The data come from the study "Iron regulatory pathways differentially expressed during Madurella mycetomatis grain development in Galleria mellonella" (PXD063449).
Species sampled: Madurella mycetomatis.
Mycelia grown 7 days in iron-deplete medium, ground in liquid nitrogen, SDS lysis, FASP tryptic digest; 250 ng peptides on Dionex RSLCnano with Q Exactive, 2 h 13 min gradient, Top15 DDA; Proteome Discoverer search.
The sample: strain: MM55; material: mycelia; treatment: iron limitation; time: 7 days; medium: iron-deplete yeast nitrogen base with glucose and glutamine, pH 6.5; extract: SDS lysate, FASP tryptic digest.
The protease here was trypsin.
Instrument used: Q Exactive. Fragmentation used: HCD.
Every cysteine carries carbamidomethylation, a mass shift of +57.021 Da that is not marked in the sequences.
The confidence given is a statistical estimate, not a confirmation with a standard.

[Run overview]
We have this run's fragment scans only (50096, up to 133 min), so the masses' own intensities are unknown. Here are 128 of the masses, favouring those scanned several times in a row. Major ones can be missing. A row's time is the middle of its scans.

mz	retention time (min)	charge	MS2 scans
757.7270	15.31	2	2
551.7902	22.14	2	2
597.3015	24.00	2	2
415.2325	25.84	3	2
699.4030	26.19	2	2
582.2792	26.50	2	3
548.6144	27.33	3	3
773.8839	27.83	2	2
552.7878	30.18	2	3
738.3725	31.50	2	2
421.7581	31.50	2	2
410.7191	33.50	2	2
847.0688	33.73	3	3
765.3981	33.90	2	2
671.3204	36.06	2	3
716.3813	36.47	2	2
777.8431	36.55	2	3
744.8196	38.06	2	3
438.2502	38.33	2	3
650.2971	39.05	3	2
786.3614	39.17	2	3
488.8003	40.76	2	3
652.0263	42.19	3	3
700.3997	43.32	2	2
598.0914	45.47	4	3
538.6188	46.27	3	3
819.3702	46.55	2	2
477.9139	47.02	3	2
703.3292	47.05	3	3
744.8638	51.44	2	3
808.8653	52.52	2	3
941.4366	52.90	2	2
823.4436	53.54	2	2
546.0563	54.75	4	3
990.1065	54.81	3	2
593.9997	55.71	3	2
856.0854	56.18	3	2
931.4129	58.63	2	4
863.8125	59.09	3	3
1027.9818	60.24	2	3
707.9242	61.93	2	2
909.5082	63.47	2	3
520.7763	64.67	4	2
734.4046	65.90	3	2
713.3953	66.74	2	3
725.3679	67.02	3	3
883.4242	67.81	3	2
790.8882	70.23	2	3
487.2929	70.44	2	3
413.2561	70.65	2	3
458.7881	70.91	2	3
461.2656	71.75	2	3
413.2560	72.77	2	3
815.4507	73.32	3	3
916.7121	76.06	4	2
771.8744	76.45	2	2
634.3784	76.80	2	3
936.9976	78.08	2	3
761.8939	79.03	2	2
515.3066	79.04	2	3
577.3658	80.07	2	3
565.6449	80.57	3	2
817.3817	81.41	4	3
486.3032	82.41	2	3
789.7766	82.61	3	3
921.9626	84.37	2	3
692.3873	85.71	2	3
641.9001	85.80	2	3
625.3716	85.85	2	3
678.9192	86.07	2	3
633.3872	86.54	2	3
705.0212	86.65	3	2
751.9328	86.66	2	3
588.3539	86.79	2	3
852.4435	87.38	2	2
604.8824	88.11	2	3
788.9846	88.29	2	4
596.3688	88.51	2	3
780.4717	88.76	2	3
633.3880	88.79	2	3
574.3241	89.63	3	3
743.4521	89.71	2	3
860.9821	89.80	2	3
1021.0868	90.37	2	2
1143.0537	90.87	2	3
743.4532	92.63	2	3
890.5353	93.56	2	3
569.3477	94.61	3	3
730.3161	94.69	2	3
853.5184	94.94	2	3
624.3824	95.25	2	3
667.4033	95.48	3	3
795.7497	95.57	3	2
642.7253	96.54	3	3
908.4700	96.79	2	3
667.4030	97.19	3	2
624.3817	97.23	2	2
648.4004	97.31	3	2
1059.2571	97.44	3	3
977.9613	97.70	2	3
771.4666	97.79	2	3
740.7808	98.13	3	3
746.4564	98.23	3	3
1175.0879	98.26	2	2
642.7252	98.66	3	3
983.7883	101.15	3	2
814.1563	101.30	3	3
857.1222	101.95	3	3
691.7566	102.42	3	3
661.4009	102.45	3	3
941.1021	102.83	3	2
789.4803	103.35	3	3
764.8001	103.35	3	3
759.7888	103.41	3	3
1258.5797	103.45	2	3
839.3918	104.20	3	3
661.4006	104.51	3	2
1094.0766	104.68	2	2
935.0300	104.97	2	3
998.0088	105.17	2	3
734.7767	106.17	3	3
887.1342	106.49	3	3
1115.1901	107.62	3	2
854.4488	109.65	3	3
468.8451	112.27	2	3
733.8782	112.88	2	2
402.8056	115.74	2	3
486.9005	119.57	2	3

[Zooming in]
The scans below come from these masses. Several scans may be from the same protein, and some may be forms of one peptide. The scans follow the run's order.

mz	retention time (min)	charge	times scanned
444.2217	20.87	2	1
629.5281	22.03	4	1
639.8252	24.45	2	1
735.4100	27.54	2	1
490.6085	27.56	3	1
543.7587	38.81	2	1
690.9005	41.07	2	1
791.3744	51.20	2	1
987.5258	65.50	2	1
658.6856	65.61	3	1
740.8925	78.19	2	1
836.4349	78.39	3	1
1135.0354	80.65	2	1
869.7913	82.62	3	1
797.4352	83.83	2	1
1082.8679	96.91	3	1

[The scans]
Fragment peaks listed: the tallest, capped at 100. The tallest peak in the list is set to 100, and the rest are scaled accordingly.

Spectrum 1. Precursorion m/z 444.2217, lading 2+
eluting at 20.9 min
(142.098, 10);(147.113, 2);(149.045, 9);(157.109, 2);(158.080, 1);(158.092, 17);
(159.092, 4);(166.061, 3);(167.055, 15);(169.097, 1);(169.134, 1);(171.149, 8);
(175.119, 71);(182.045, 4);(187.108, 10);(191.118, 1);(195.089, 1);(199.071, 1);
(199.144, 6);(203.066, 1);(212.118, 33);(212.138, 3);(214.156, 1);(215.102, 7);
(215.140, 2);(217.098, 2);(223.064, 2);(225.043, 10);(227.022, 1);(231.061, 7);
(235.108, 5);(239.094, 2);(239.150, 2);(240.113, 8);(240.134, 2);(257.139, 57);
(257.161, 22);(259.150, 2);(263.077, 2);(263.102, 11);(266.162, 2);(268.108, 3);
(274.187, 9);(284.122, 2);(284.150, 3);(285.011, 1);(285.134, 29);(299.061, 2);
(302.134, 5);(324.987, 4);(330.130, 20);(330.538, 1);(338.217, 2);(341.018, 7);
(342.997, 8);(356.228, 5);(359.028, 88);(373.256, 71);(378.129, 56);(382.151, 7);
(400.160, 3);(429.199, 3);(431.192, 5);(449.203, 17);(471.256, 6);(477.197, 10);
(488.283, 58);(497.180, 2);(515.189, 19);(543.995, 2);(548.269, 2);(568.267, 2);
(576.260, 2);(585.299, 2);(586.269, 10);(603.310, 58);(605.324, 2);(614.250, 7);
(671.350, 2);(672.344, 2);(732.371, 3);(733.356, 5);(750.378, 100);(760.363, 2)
What each peak is: 175.119 -> y1 | 274.187 -> y2 | 373.256 -> y3 | 488.283 -> y4 | 603.310 -> y5 | 750.378 -> y6 | 285.134 -> b2 | 400.160 -> b3 | 515.189 -> b4 | 157.109 -> y1-18 | 158.092 -> y1-17 | 257.161 -> y2-17 | 356.228 -> y3-17 | 471.256 -> y4-17 | 585.299 -> y5-18 | 732.371 -> y6-18 | 733.356 -> y6-17 | 382.151 -> b3-18 | 497.180 -> b4-18 | 257.139 -> a2 | 171.149 -> int(VV-28) | 187.108 -> int(DV-28) | 199.144 -> int(VV) | 203.066 -> int(DD-28) | 215.102 -> int(DV) | 231.061 -> int(DD) | 235.108 -> int(FD-28) | 263.102 -> int(FD) | 330.130 -> int(DDV) | 378.129 -> int(FDD) | 429.199 -> int(DDVV) | 477.197 -> int(FDDV)
Candidates, best first:
- HFDDVVR: 0.99

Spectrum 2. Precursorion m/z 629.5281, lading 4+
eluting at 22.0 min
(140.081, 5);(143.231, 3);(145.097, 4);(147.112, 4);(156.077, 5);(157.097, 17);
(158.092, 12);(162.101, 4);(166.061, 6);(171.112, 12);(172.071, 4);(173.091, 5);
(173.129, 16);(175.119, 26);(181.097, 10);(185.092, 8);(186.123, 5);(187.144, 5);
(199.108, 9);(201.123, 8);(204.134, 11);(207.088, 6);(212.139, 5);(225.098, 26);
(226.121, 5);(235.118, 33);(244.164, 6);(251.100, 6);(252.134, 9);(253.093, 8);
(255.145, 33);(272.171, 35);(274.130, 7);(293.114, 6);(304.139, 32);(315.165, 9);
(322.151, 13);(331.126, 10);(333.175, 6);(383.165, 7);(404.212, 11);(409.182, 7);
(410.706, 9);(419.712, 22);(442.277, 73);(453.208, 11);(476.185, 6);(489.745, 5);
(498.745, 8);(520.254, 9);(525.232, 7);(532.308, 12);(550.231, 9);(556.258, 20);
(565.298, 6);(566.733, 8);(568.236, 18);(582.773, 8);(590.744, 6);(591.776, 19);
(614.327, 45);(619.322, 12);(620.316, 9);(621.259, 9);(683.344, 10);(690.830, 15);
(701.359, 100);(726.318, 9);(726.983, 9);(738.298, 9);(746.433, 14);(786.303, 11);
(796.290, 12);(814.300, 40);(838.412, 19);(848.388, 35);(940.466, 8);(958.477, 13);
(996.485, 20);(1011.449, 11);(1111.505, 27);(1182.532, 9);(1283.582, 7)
What each peak is: 175.119 -> y1 | 272.171 -> y2 | 186.123 -> y3^2 | 442.277 -> y4 | 614.327 -> y6 | 701.359 -> y7 | 838.412 -> y8 | 419.712 -> y8^2 | 996.485 -> y10 | 498.745 -> y10^2 | 1111.505 -> y11 | 556.258 -> y11^2 | 1182.532 -> y12 | 591.776 -> y12^2 | 1283.582 -> y13 | 690.830 -> y14^2 | 185.092 -> b2 | 322.151 -> b3 | 409.182 -> b4 | 158.092 -> y1-17 | 255.145 -> y2-17 | 683.344 -> y7-18 | 410.706 -> y8-18^2 | 489.745 -> y10-18^2 | 582.773 -> y12-18^2 | 304.139 -> b3-18 | 157.097 -> a2 | 145.097 -> int(TA-28) | 171.112 -> int(AV) | 173.091 -> int(TA) | 173.129 -> int(SL-28) | 181.097 -> int(PT-18) | 199.108 -> int(PT) | 201.123 -> int(SL) | 207.088 -> int(HS-18) | 225.098 -> int(HS) | 235.118 -> int(PH) | 253.093 -> int(DH) | 331.126 -> int(SGDA) | 383.165 -> int(GTHS) | 453.208 -> int(HSLD)
Candidates, best first:
- SPHSLDDMDHPTAN(deam)GTHSGDAVPR: 0.99

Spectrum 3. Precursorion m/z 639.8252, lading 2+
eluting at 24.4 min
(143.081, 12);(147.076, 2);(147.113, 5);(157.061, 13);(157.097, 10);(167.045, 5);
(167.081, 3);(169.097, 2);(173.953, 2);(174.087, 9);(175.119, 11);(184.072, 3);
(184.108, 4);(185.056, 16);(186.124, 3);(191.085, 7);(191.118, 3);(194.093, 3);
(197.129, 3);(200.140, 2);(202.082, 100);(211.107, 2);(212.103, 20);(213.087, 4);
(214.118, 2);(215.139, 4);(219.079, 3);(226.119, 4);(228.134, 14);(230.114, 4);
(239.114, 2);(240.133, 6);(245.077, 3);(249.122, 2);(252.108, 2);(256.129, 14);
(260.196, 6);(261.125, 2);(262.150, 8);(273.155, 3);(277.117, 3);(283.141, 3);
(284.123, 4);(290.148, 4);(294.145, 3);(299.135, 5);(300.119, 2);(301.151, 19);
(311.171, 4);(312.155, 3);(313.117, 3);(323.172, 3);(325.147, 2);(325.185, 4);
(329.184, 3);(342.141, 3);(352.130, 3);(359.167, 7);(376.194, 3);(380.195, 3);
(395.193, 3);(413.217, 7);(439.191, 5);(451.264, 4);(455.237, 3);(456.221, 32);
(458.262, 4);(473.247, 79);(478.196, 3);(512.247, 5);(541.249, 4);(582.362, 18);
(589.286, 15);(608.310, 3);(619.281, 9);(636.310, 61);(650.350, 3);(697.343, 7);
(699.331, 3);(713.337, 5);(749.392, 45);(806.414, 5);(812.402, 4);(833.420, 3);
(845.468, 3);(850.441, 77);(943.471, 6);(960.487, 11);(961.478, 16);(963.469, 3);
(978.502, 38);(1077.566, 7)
What each peak is: 175.119 -> y1 | 262.150 -> y2 | 376.194 -> y3 | 473.247 -> y4 | 636.310 -> y5 | 749.392 -> y6 | 850.441 -> y7 | 978.502 -> y8 | 1077.566 -> y9 | 202.082 -> b2 | 301.151 -> b3 | 359.167 -> y3-17 | 455.237 -> y4-18 | 456.221 -> y4-17 | 619.281 -> y5-17 | 833.420 -> y7-17 | 960.487 -> y8-18 | 961.478 -> y8-17 | 184.072 -> b2-18 | 185.056 -> b2-17 | 283.141 -> b3-18 | 284.123 -> b3-17 | 512.247 -> b5-18 | 174.087 -> a2 | 273.155 -> a3 | 184.108 -> int(PN-28) | 186.124 -> int(NV-28) | 197.129 -> int(TL-18) | 200.140 -> int(VQ-28) | 212.103 -> int(PN) | 214.118 -> int(NV) | 215.139 -> int(TL) | 228.134 -> int(VQ) | 230.114 -> int(QT) | 261.125 -> int(YP) | 299.135 -> int(PNS) | 311.171 -> int(VQT-18) | 329.184 -> int(VQT)
Candidates, best first:
- SNVQTLYPNSR: 0.99

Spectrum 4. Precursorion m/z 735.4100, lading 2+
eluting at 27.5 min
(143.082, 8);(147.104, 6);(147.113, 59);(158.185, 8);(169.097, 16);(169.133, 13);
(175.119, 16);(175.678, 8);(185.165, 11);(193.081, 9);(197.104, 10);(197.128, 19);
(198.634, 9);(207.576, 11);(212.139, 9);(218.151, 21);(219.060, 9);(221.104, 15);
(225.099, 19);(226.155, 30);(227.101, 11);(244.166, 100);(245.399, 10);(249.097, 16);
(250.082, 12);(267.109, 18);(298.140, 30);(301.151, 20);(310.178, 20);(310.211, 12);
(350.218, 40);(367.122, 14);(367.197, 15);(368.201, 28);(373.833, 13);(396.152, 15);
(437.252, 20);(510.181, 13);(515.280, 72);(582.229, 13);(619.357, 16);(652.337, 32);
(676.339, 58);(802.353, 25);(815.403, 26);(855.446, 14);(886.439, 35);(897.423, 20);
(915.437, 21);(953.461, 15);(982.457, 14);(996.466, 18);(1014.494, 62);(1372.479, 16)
What each peak is: 147.113 -> y1 | 244.166 -> y2 | 350.218 -> b3 | 437.252 -> b4 | 652.337 -> b6 | 815.403 -> b7 | 886.439 -> b8 | 1014.494 -> b9 | 226.155 -> y2-18 | 185.165 -> a2 | 310.211 -> int(LVP)
Candidates, best first:
- VIHSSQYAQLVPK: 0.99

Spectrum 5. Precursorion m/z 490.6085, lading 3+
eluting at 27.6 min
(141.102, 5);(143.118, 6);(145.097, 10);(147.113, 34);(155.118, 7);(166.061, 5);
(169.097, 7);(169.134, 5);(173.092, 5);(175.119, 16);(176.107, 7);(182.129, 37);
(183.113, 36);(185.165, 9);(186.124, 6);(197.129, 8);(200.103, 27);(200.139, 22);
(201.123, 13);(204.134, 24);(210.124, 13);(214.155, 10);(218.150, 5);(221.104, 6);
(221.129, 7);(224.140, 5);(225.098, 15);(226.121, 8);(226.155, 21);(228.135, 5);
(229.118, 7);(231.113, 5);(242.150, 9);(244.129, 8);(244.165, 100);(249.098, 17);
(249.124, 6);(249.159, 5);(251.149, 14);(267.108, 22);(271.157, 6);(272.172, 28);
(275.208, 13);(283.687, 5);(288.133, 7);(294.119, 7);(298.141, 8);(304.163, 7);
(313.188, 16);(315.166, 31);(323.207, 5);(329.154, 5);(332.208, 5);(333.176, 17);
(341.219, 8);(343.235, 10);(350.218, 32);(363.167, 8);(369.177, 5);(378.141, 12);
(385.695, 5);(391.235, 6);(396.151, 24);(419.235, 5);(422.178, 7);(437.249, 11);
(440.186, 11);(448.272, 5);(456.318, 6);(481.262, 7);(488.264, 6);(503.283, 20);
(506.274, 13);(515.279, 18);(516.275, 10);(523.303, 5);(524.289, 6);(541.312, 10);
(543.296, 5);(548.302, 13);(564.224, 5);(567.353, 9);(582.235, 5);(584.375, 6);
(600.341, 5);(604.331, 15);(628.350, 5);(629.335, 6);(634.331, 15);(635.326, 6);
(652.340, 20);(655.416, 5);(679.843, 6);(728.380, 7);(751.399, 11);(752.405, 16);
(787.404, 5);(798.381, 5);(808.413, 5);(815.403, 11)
The same neutral mass as scan 4, at another charge and at about the same time. Recurring here: that scan's b3, b4, b6, b7, y1 and y2.
What each peak is: 147.113 -> y1 | 244.165 -> y2 | 343.235 -> y3 | 456.318 -> y4 | 584.375 -> y5 | 655.416 -> y6 | 629.335 -> y11^2 | 350.218 -> b3 | 437.249 -> b4 | 652.340 -> b6 | 815.403 -> b7 | 226.155 -> y2-18 | 567.353 -> y5-17 | 332.208 -> b3-18 | 419.235 -> b4-18 | 210.124 -> b4-18^2 | 506.274 -> b5-18 | 634.331 -> b6-18 | 798.381 -> b7-17 | 185.165 -> a2 | 787.404 -> a7 | 313.188 -> int(AQL) | 341.219 -> int(QLV) | 363.167 -> int(QYA) | 440.186 -> int(HSSQ)
Candidates, best first:
- VIHSSQYAQLVPK: 0.99

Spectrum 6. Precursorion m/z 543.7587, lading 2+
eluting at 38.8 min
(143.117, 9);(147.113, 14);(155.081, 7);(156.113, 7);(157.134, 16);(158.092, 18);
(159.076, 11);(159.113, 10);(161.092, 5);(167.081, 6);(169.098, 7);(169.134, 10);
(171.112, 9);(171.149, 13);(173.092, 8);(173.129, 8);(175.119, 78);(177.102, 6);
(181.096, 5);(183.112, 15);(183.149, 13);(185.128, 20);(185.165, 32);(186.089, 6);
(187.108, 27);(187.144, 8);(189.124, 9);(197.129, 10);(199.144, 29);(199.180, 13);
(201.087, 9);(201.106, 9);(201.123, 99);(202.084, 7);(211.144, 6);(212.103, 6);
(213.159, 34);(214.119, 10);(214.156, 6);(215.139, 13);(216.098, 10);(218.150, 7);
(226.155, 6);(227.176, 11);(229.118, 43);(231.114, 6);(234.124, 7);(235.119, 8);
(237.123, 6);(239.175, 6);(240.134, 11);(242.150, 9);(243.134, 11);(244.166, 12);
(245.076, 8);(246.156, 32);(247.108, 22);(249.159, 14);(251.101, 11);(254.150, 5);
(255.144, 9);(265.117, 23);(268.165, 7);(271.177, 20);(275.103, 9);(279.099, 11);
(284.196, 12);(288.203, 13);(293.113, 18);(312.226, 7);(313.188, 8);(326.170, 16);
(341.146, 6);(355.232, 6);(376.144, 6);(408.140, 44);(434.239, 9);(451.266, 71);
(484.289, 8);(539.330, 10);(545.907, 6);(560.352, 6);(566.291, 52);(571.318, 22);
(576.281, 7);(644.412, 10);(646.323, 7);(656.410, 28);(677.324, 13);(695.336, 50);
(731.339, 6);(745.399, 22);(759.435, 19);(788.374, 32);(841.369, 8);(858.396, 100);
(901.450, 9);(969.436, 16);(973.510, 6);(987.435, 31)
What each peak is: 175.119 -> y1 | 288.203 -> y2 | 451.266 -> y3 | 566.291 -> y4 | 695.336 -> y5 | 858.396 -> y6 | 987.435 -> y7 | 229.118 -> b2 | 158.092 -> y1-17 | 271.177 -> y2-17 | 434.239 -> y3-17 | 677.324 -> y5-18 | 841.369 -> y6-17 | 969.436 -> y7-18 | 201.123 -> a2 | 408.140 -> int(YED)
Candidates, best first:
- VEYEDYLR: 0.99

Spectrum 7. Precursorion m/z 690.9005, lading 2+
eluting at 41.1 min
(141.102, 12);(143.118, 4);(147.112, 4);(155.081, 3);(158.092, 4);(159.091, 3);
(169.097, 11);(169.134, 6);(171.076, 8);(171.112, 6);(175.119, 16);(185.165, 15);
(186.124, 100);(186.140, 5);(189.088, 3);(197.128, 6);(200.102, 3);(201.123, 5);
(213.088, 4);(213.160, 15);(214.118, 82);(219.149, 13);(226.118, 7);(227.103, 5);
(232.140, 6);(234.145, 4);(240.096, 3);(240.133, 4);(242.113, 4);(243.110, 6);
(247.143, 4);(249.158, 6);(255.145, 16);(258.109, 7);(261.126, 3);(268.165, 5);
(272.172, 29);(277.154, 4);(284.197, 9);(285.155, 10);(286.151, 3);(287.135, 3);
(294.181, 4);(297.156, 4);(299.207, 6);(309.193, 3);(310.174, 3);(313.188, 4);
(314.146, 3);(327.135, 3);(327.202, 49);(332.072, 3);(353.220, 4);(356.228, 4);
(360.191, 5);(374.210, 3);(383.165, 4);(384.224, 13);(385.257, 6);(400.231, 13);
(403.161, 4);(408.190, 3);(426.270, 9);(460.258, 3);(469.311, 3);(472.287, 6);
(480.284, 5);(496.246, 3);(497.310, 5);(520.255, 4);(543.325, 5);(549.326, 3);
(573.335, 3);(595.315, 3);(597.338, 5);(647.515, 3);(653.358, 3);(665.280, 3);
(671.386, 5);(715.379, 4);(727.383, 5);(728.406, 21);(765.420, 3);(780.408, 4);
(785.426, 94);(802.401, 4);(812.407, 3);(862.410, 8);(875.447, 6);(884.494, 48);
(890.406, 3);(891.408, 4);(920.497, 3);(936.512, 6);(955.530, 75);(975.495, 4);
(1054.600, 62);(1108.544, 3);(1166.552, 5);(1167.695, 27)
What each peak is: 175.119 -> y1 | 272.172 -> y2 | 385.257 -> y3 | 472.287 -> y4 | 543.325 -> y5 | 671.386 -> y6 | 728.406 -> y7 | 785.426 -> y8 | 884.494 -> y9 | 955.530 -> y10 | 1054.600 -> y11 | 214.118 -> b2 | 327.202 -> b3 | 426.270 -> b4 | 497.310 -> b5 | 158.092 -> y1-17 | 255.145 -> y2-17 | 309.193 -> b3-18 | 310.174 -> b3-17 | 480.284 -> b5-17 | 186.124 -> a2 | 299.207 -> a3 | 469.311 -> a5 | 143.118 -> int(VA-28) | 171.112 -> int(VA) | 185.165 -> int(VI-28) | 200.102 -> int(QA) | 201.123 -> int(SI) | 213.160 -> int(VI) | 243.110 -> int(GGQ) | 284.197 -> int(IVA) | 285.155 -> int(AVGG) | 287.135 -> int(QAS) | 314.146 -> int(GGQA)
Candidates, best first:
- NVIVAVGGQASIPR: 0.99

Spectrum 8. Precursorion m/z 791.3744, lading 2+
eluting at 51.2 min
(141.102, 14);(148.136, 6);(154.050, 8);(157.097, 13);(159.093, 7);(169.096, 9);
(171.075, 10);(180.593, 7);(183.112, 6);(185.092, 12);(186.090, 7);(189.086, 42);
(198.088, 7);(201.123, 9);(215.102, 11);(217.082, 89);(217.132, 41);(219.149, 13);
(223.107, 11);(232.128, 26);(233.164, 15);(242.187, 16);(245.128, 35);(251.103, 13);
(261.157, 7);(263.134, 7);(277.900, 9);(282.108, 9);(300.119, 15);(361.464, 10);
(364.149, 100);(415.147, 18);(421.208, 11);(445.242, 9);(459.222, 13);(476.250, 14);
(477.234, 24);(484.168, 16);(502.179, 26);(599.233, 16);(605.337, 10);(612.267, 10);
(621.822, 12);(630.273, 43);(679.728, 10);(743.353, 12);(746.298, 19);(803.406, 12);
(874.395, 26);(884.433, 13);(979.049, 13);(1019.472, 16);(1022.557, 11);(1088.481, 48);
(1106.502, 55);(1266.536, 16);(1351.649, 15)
What each peak is: 232.128 -> y2 | 476.250 -> y4 | 217.082 -> b2 | 364.149 -> b3 | 477.234 -> b4 | 605.337 -> b5 | 1019.472 -> b9 | 1106.502 -> b10 | 215.102 -> y2-17 | 459.222 -> b4-18 | 1088.481 -> b10-18 | 189.086 -> a2 | 157.097 -> int(PS-28) | 185.092 -> int(PS) | 217.132 -> int(PF-28) | 233.164 -> int(FL-28) | 242.187 -> int(LK) | 245.128 -> int(PF) | 261.157 -> int(FL) | 282.108 -> int(PSD-18) | 300.119 -> int(PSD) | 415.147 -> int(PSDD) | 502.179 -> int(PSDDS) | 599.233 -> int(PSDDSP)
Candidates, best first:
- SEFLKPSDDSPFVN: 0.99

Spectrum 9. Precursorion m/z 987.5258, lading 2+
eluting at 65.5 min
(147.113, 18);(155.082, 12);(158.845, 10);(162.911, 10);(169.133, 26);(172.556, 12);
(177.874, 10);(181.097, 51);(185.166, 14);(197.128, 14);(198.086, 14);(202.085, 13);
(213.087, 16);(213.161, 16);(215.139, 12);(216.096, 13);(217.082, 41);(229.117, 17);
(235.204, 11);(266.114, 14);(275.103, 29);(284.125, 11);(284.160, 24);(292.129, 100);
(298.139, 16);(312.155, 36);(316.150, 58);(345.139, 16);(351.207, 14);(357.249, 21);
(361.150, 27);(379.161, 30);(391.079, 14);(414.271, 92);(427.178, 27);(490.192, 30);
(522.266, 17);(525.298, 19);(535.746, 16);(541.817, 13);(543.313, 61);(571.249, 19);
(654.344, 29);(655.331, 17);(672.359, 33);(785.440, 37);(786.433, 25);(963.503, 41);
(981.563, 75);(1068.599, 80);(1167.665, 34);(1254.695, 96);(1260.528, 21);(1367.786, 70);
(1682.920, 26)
What each peak is: 147.113 -> y1 | 357.249 -> y3 | 414.271 -> y4 | 543.313 -> y5 | 672.359 -> y6 | 785.440 -> y7 | 981.563 -> y9 | 1068.599 -> y10 | 1167.665 -> y11 | 1254.695 -> y12 | 1367.786 -> y13 | 1682.920 -> y16 | 292.129 -> b2 | 379.161 -> b3 | 525.298 -> y5-18 | 654.344 -> y6-18 | 655.331 -> y6-17 | 275.103 -> b2-17 | 361.150 -> b3-18 | 490.192 -> b4-18 | 155.082 -> int(GP) | 169.133 -> int(PV-28) | 185.166 -> int(VL-28) | 197.128 -> int(PV) | 198.086 -> int(QS-18) | 213.161 -> int(VL) | 216.096 -> int(QS) | 217.082 -> int(SE) | 229.117 -> int(EV) | 266.114 -> int(EGP-18) | 284.125 -> int(EGP) | 284.160 -> int(VSP) | 298.139 -> int(SEV-18) | 316.150 -> int(SEV) | 345.139 -> int(QSE)
Candidates, best first:
- YQSEVLSVSPVLEEGPLK: 0.99

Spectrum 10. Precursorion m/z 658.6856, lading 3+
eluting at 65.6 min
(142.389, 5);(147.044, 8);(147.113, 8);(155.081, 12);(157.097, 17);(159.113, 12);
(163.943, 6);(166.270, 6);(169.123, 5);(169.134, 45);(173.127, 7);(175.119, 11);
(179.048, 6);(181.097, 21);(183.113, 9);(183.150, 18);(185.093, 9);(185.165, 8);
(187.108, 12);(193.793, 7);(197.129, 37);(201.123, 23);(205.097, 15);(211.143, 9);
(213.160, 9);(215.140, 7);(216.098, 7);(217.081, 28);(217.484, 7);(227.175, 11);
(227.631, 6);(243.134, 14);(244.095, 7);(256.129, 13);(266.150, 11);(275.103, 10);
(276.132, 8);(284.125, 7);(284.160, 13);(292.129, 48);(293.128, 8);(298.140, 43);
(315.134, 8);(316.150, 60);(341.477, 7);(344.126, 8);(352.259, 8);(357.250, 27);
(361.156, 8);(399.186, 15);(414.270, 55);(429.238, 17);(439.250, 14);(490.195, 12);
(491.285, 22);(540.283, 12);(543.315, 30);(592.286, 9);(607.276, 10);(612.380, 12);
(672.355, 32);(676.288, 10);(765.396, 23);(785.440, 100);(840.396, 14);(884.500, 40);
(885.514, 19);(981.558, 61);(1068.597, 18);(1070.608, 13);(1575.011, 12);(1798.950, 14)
The same neutral mass as scan 9, at another charge and at about the same time. Shared peaks include scan 9's y1, y3, y4, y5, y6, y7, y9 and y10.
What each peak is: 147.113 -> y1 | 357.250 -> y3 | 414.270 -> y4 | 543.315 -> y5 | 672.355 -> y6 | 785.440 -> y7 | 884.500 -> y8 | 981.558 -> y9 | 491.285 -> y9^2 | 1068.597 -> y10 | 292.129 -> b2 | 607.276 -> b5 | 275.103 -> b2-17 | 490.195 -> b4-18 | 266.150 -> int(VSP-18) | 284.125 -> int(EGP) | 284.160 -> int(VSP) | 298.140 -> int(SEV-18) | 316.150 -> int(SEV) | 429.238 -> int(SEVL)
Candidates, best first:
- YQSEVLSVSPVLEEGPLK: 0.99

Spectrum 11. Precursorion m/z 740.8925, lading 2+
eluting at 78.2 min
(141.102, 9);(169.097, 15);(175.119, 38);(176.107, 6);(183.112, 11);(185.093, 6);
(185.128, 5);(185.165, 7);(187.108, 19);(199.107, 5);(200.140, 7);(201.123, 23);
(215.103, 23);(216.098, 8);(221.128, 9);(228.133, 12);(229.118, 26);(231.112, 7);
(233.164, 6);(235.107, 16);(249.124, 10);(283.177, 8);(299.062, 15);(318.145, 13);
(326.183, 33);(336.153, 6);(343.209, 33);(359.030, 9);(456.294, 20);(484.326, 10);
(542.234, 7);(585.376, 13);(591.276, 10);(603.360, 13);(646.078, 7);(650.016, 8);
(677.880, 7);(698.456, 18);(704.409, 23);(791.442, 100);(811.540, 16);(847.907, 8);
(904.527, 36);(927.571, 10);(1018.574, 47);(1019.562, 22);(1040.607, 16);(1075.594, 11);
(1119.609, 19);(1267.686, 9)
What each peak is: 175.119 -> y1 | 343.209 -> y3 | 456.294 -> y4 | 603.360 -> y5 | 704.409 -> y6 | 791.442 -> y7 | 904.527 -> y8 | 1018.574 -> y9 | 1119.609 -> y10 | 215.103 -> b2 | 326.183 -> y3-17 | 187.108 -> a2 | 141.102 -> int(PA-28) | 169.097 -> int(PA) | 183.112 -> int(LS-18) | 200.140 -> int(NL-28) | 201.123 -> int(LS) | 216.098 -> int(TN) | 221.128 -> int(FT-28) | 228.133 -> int(NL) | 231.112 -> int(FT-18) | 249.124 -> int(FT) | 318.145 -> int(STF-18) | 336.153 -> int(STF)
Candidates, best first:
- VDFTNLSTFLPAR: 0.99

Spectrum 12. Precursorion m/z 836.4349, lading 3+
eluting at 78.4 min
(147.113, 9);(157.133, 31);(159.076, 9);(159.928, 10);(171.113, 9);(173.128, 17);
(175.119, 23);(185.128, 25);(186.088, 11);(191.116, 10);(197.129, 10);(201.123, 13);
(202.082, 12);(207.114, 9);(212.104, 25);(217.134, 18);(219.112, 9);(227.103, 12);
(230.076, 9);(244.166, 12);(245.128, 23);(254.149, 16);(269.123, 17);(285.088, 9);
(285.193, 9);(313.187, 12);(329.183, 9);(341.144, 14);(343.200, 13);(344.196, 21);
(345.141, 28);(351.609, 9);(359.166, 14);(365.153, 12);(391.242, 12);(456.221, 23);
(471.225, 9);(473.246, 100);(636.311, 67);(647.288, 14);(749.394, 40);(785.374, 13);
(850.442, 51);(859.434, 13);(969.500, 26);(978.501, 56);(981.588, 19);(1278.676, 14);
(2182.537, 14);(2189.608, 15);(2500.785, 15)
Compared with scan 3, this peptide measures about 1228.65 Da heavier. Shared peaks include that scan's y1, y4, y5, y6, y7 and y8.
What each peak is: 175.119 -> y1 | 473.246 -> y4 | 636.311 -> y5 | 749.394 -> y6 | 850.442 -> y7 | 978.501 -> y8 | 185.128 -> b2 | 969.500 -> b11 | 245.128 -> y2-17 | 359.166 -> y3-17 | 456.221 -> y4-17 | 157.133 -> a2 | 159.076 -> int(SA) | 171.113 -> int(IG) | 186.088 -> int(GQ) | 202.082 -> int(SN) | 212.104 -> int(PN) | 329.183 -> int(VQT) | 343.200 -> int(QTL)
Candidates, best first:
- AIIGAGQSAAEIFSNVQTLYPNSR: 0.90

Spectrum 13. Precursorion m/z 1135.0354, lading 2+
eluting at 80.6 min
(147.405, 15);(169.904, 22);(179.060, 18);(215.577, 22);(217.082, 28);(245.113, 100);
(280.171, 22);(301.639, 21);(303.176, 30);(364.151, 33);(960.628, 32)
What each peak is: 245.113 -> y2 | 217.082 -> b2 | 364.151 -> b3
Candidates, best first:
- SEFLKPSDDSPFVNSIFNPE: 0.60
- something unlisted: 0.40

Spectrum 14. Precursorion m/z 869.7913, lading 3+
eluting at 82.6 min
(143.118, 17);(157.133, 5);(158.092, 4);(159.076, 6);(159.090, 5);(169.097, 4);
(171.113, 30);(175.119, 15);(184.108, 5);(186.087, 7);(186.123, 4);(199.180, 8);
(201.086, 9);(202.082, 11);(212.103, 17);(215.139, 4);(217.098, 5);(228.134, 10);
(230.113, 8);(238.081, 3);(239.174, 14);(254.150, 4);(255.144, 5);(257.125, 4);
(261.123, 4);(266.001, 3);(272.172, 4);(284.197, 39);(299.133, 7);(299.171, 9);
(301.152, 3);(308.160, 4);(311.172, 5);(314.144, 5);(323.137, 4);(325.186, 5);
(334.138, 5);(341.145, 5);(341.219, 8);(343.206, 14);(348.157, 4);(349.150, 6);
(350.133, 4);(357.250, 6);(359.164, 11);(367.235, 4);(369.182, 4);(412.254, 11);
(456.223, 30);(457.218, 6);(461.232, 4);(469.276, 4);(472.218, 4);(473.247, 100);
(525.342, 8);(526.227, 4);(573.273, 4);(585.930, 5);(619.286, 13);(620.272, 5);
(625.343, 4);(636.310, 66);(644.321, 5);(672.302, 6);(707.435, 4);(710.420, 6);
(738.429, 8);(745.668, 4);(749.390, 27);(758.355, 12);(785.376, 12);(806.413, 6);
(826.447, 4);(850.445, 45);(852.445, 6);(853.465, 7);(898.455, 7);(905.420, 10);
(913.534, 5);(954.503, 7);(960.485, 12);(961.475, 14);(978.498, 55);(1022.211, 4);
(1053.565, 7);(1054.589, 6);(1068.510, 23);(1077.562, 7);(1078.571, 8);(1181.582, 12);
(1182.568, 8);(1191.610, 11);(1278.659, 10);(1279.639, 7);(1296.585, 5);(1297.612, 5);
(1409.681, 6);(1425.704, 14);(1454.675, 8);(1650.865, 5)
What each peak is: 175.119 -> y1 | 473.247 -> y4 | 636.310 -> y5 | 749.390 -> y6 | 850.445 -> y7 | 978.498 -> y8 | 1077.562 -> y9 | 1191.610 -> y10 | 1278.659 -> y11 | 1425.704 -> y12 | 171.113 -> b2 | 284.197 -> b3 | 525.342 -> b6 | 710.420 -> b8 | 158.092 -> y1-17 | 359.164 -> y3-17 | 456.223 -> y4-17 | 619.286 -> y5-17 | 960.485 -> y8-18 | 961.475 -> y8-17 | 1068.510 -> y20-17^2 | 143.118 -> a2 | 159.076 -> int(SA) | 184.108 -> int(PN-28) | 186.087 -> int(GQ) | 201.086 -> int(AE) | 202.082 -> int(SN) | 212.103 -> int(PN) | 215.139 -> int(TL) | 228.134 -> int(VQ) | 230.113 -> int(QT) | 257.125 -> int(AGQ) | 261.123 -> int(YP) | 299.133 -> int(PNS) | 299.171 -> int(IGAG) | 301.152 -> int(SNV) | 314.144 -> int(GAGQ) | 349.150 -> int(FSN) | 1078.571 -> y9 iso1
Candidates, best first:
- VAIIGAGQSAAEIFSNVQTLYPNSR selected as M+1: 0.99

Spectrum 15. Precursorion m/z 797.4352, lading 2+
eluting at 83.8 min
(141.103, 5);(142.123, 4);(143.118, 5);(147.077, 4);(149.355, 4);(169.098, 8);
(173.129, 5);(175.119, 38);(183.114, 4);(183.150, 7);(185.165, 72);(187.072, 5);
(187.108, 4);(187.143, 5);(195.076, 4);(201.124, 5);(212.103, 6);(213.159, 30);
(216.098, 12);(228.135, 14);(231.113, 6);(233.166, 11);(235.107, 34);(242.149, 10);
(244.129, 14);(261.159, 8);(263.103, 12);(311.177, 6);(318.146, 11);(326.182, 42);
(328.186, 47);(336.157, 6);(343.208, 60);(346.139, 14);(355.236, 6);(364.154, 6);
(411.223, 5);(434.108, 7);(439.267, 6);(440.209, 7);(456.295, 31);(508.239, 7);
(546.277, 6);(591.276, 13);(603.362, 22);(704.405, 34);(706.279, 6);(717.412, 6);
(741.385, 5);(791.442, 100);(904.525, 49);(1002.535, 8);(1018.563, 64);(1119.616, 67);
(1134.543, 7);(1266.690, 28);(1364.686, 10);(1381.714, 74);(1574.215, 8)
Against scan 11, this peptide measures about 113.09 Da heavier. Recurring here: that scan's y3, y4, y5, y6, y7, y8, y9 and y10. Shifted by that mass: that scan's b2 to 328.186 (b3 here).
What each peak is: 175.119 -> y1 | 343.208 -> y3 | 456.295 -> y4 | 603.362 -> y5 | 704.405 -> y6 | 791.442 -> y7 | 904.525 -> y8 | 1018.563 -> y9 | 1119.616 -> y10 | 1266.690 -> y11 | 1381.714 -> y12 | 213.159 -> b2 | 328.186 -> b3 | 326.182 -> y3-17 | 439.267 -> y4-17 | 1364.686 -> y12-17 | 185.165 -> a2 | 141.103 -> int(PA-28) | 169.098 -> int(PA) | 173.129 -> int(LS-28) | 183.114 -> int(LS-18) | 201.124 -> int(LS) | 216.098 -> int(TN) | 228.135 -> int(NL) | 233.166 -> int(FL-28) | 235.107 -> int(DF-28) | 261.159 -> int(FL) | 263.103 -> int(DF) | 318.146 -> int(STF-18) | 336.157 -> int(STF)
Candidates, best first:
- LVDFTNLSTFLPAR: 0.99

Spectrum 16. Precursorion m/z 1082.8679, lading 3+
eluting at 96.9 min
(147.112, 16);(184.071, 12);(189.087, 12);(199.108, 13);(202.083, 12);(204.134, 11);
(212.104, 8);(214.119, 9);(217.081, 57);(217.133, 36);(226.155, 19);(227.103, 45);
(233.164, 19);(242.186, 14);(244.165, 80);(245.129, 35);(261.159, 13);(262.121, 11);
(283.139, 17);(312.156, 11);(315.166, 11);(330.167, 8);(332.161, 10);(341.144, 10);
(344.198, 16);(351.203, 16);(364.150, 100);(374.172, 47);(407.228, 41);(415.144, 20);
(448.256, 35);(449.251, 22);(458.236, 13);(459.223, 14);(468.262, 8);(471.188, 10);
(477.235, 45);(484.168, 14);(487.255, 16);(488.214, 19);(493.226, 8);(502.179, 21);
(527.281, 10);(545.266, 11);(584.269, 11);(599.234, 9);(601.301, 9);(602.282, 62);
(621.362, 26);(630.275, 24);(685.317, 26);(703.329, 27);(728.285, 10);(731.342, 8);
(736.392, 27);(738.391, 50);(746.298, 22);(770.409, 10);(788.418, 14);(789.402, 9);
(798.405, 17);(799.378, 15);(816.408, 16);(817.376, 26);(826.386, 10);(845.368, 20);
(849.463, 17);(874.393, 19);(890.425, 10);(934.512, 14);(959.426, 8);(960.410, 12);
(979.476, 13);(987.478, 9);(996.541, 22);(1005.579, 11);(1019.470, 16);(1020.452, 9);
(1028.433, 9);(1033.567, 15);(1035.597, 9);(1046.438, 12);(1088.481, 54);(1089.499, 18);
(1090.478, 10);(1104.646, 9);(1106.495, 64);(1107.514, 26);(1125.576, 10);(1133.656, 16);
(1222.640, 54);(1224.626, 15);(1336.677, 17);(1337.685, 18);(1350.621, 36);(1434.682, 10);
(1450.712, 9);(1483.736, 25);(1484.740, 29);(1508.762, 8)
Against scan 8, this peptide measures about 1664.85 Da heavier. Recurring here: that scan's b2, b3, b4, b9 and b10.
What each peak is: 147.112 -> y1 | 244.165 -> y2 | 407.228 -> y3 | 621.362 -> y5 | 736.392 -> y6 | 849.463 -> y7 | 996.541 -> y8 | 1125.576 -> y9 | 1222.640 -> y10 | 1336.677 -> y11 | 1483.736 -> y12 | 217.081 -> b2 | 364.150 -> b3 | 477.235 -> b4 | 789.402 -> b7 | 1019.470 -> b9 | 1106.495 -> b10 | 602.282 -> b11^2 | 1350.621 -> b12 | 226.155 -> y2-18 | 459.223 -> b4-18 | 1088.481 -> b10-18 | 817.376 -> b15-17^2 | 189.087 -> a2 | 184.071 -> int(NS-18) | 199.108 -> int(PE-28) | 202.083 -> int(NS) | 212.104 -> int(NP) | 214.119 -> int(VN) | 217.133 -> int(PF-28) | 227.103 -> int(PE) | 233.164 -> int(FL-28) | 242.186 -> int(LK) | 245.129 -> int(PF) | 261.159 -> int(FL) | 262.121 -> int(FN) | 312.156 -> int(IDT-18) | 315.166 -> int(NSI) | 330.167 -> int(IDT) | 332.161 -> int(SPF) | 341.144 -> int(NPE) | 344.198 -> int(PFV) | 374.172 -> int(PEF) | 415.144 -> int(PSDD) | 458.236 -> int(PFVN) | 487.255 -> int(PEFI) | 488.214 -> int(FNPE) | 493.226 -> int(DTLY) | 502.179 -> int(PSDDS) | 599.234 -> int(PSDDSP) | 703.329 -> int(PEFIDT) | 1337.685 -> y11 iso1 | 1484.740 -> y12 iso1
Candidates, best first:
- SEFLKPSDDSPFVNSIFNPEFIDTLYPK: 0.99

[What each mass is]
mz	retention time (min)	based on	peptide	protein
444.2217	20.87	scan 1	HFDDVVR	L-ornithine N(5)-monooxygenase [NAD(P)H] (A0A175WGD7)
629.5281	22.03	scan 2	SPHSLDDMDHPTAN(deam)GTHSGDAVPR	L-ornithine N(5)-monooxygenase [NAD(P)H] (A0A175WGD7)
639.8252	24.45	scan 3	SNVQTLYPNSR	L-ornithine N(5)-monooxygenase [NAD(P)H] (A0A175WGD7)
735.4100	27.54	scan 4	VIHSSQYAQLVPK	L-ornithine N(5)-monooxygenase [NAD(P)H] (A0A175WGD7)
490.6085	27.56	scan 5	VIHSSQYAQLVPK	L-ornithine N(5)-monooxygenase [NAD(P)H] (A0A175WGD7)
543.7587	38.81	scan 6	VEYEDYLR	L-ornithine N(5)-monooxygenase [NAD(P)H] (A0A175WGD7)
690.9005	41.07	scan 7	NVIVAVGGQASIPR	L-ornithine N(5)-monooxygenase [NAD(P)H] (A0A175WGD7)
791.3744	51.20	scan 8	SEFLKPSDDSPFVN	L-ornithine N(5)-monooxygenase [NAD(P)H] (A0A175WGD7)
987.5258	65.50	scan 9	YQSEVLSVSPVLEEGPLK	L-ornithine N(5)-monooxygenase [NAD(P)H] (A0A175WGD7)
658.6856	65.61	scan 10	YQSEVLSVSPVLEEGPLK	L-ornithine N(5)-monooxygenase [NAD(P)H] (A0A175WGD7)
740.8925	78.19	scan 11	VDFTNLSTFLPAR	L-ornithine N(5)-monooxygenase [NAD(P)H] (A0A175WGD7)
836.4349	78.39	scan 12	AIIGAGQSAAEIFSNVQTLYPNSR	L-ornithine N(5)-monooxygenase [NAD(P)H] (A0A175WGD7)
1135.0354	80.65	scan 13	SEFLKPSDDSPFVNSIFNPE (uncertain)	L-ornithine N(5)-monooxygenase [NAD(P)H] (A0A175WGD7), if the peptide is right
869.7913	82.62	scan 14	VAIIGAGQSAAEIFSNVQTLYPNSR selected as M+1	L-ornithine N(5)-monooxygenase [NAD(P)H] (A0A175WGD7)
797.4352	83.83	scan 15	LVDFTNLSTFLPAR	L-ornithine N(5)-monooxygenase [NAD(P)H] (A0A175WGD7)
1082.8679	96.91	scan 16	SEFLKPSDDSPFVNSIFNPEFIDTLYPK	L-ornithine N(5)-monooxygenase [NAD(P)H] (A0A175WGD7)

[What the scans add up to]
- Scans 1, 2, 3, 4, 5, 6, 7, 8, 9, 10, 11, 12, 14, 15 and 16: 13 peptides of L-ornithine N(5)-monooxygenase [NAD(P)H] (MMYC01_200892, A0A175WGD7). These scans cover residues 2-25, 139-160, 165-189, 210-223, 232-244, 255-279 and 286-313 of its 520 residues. Scan 13 may belong here too.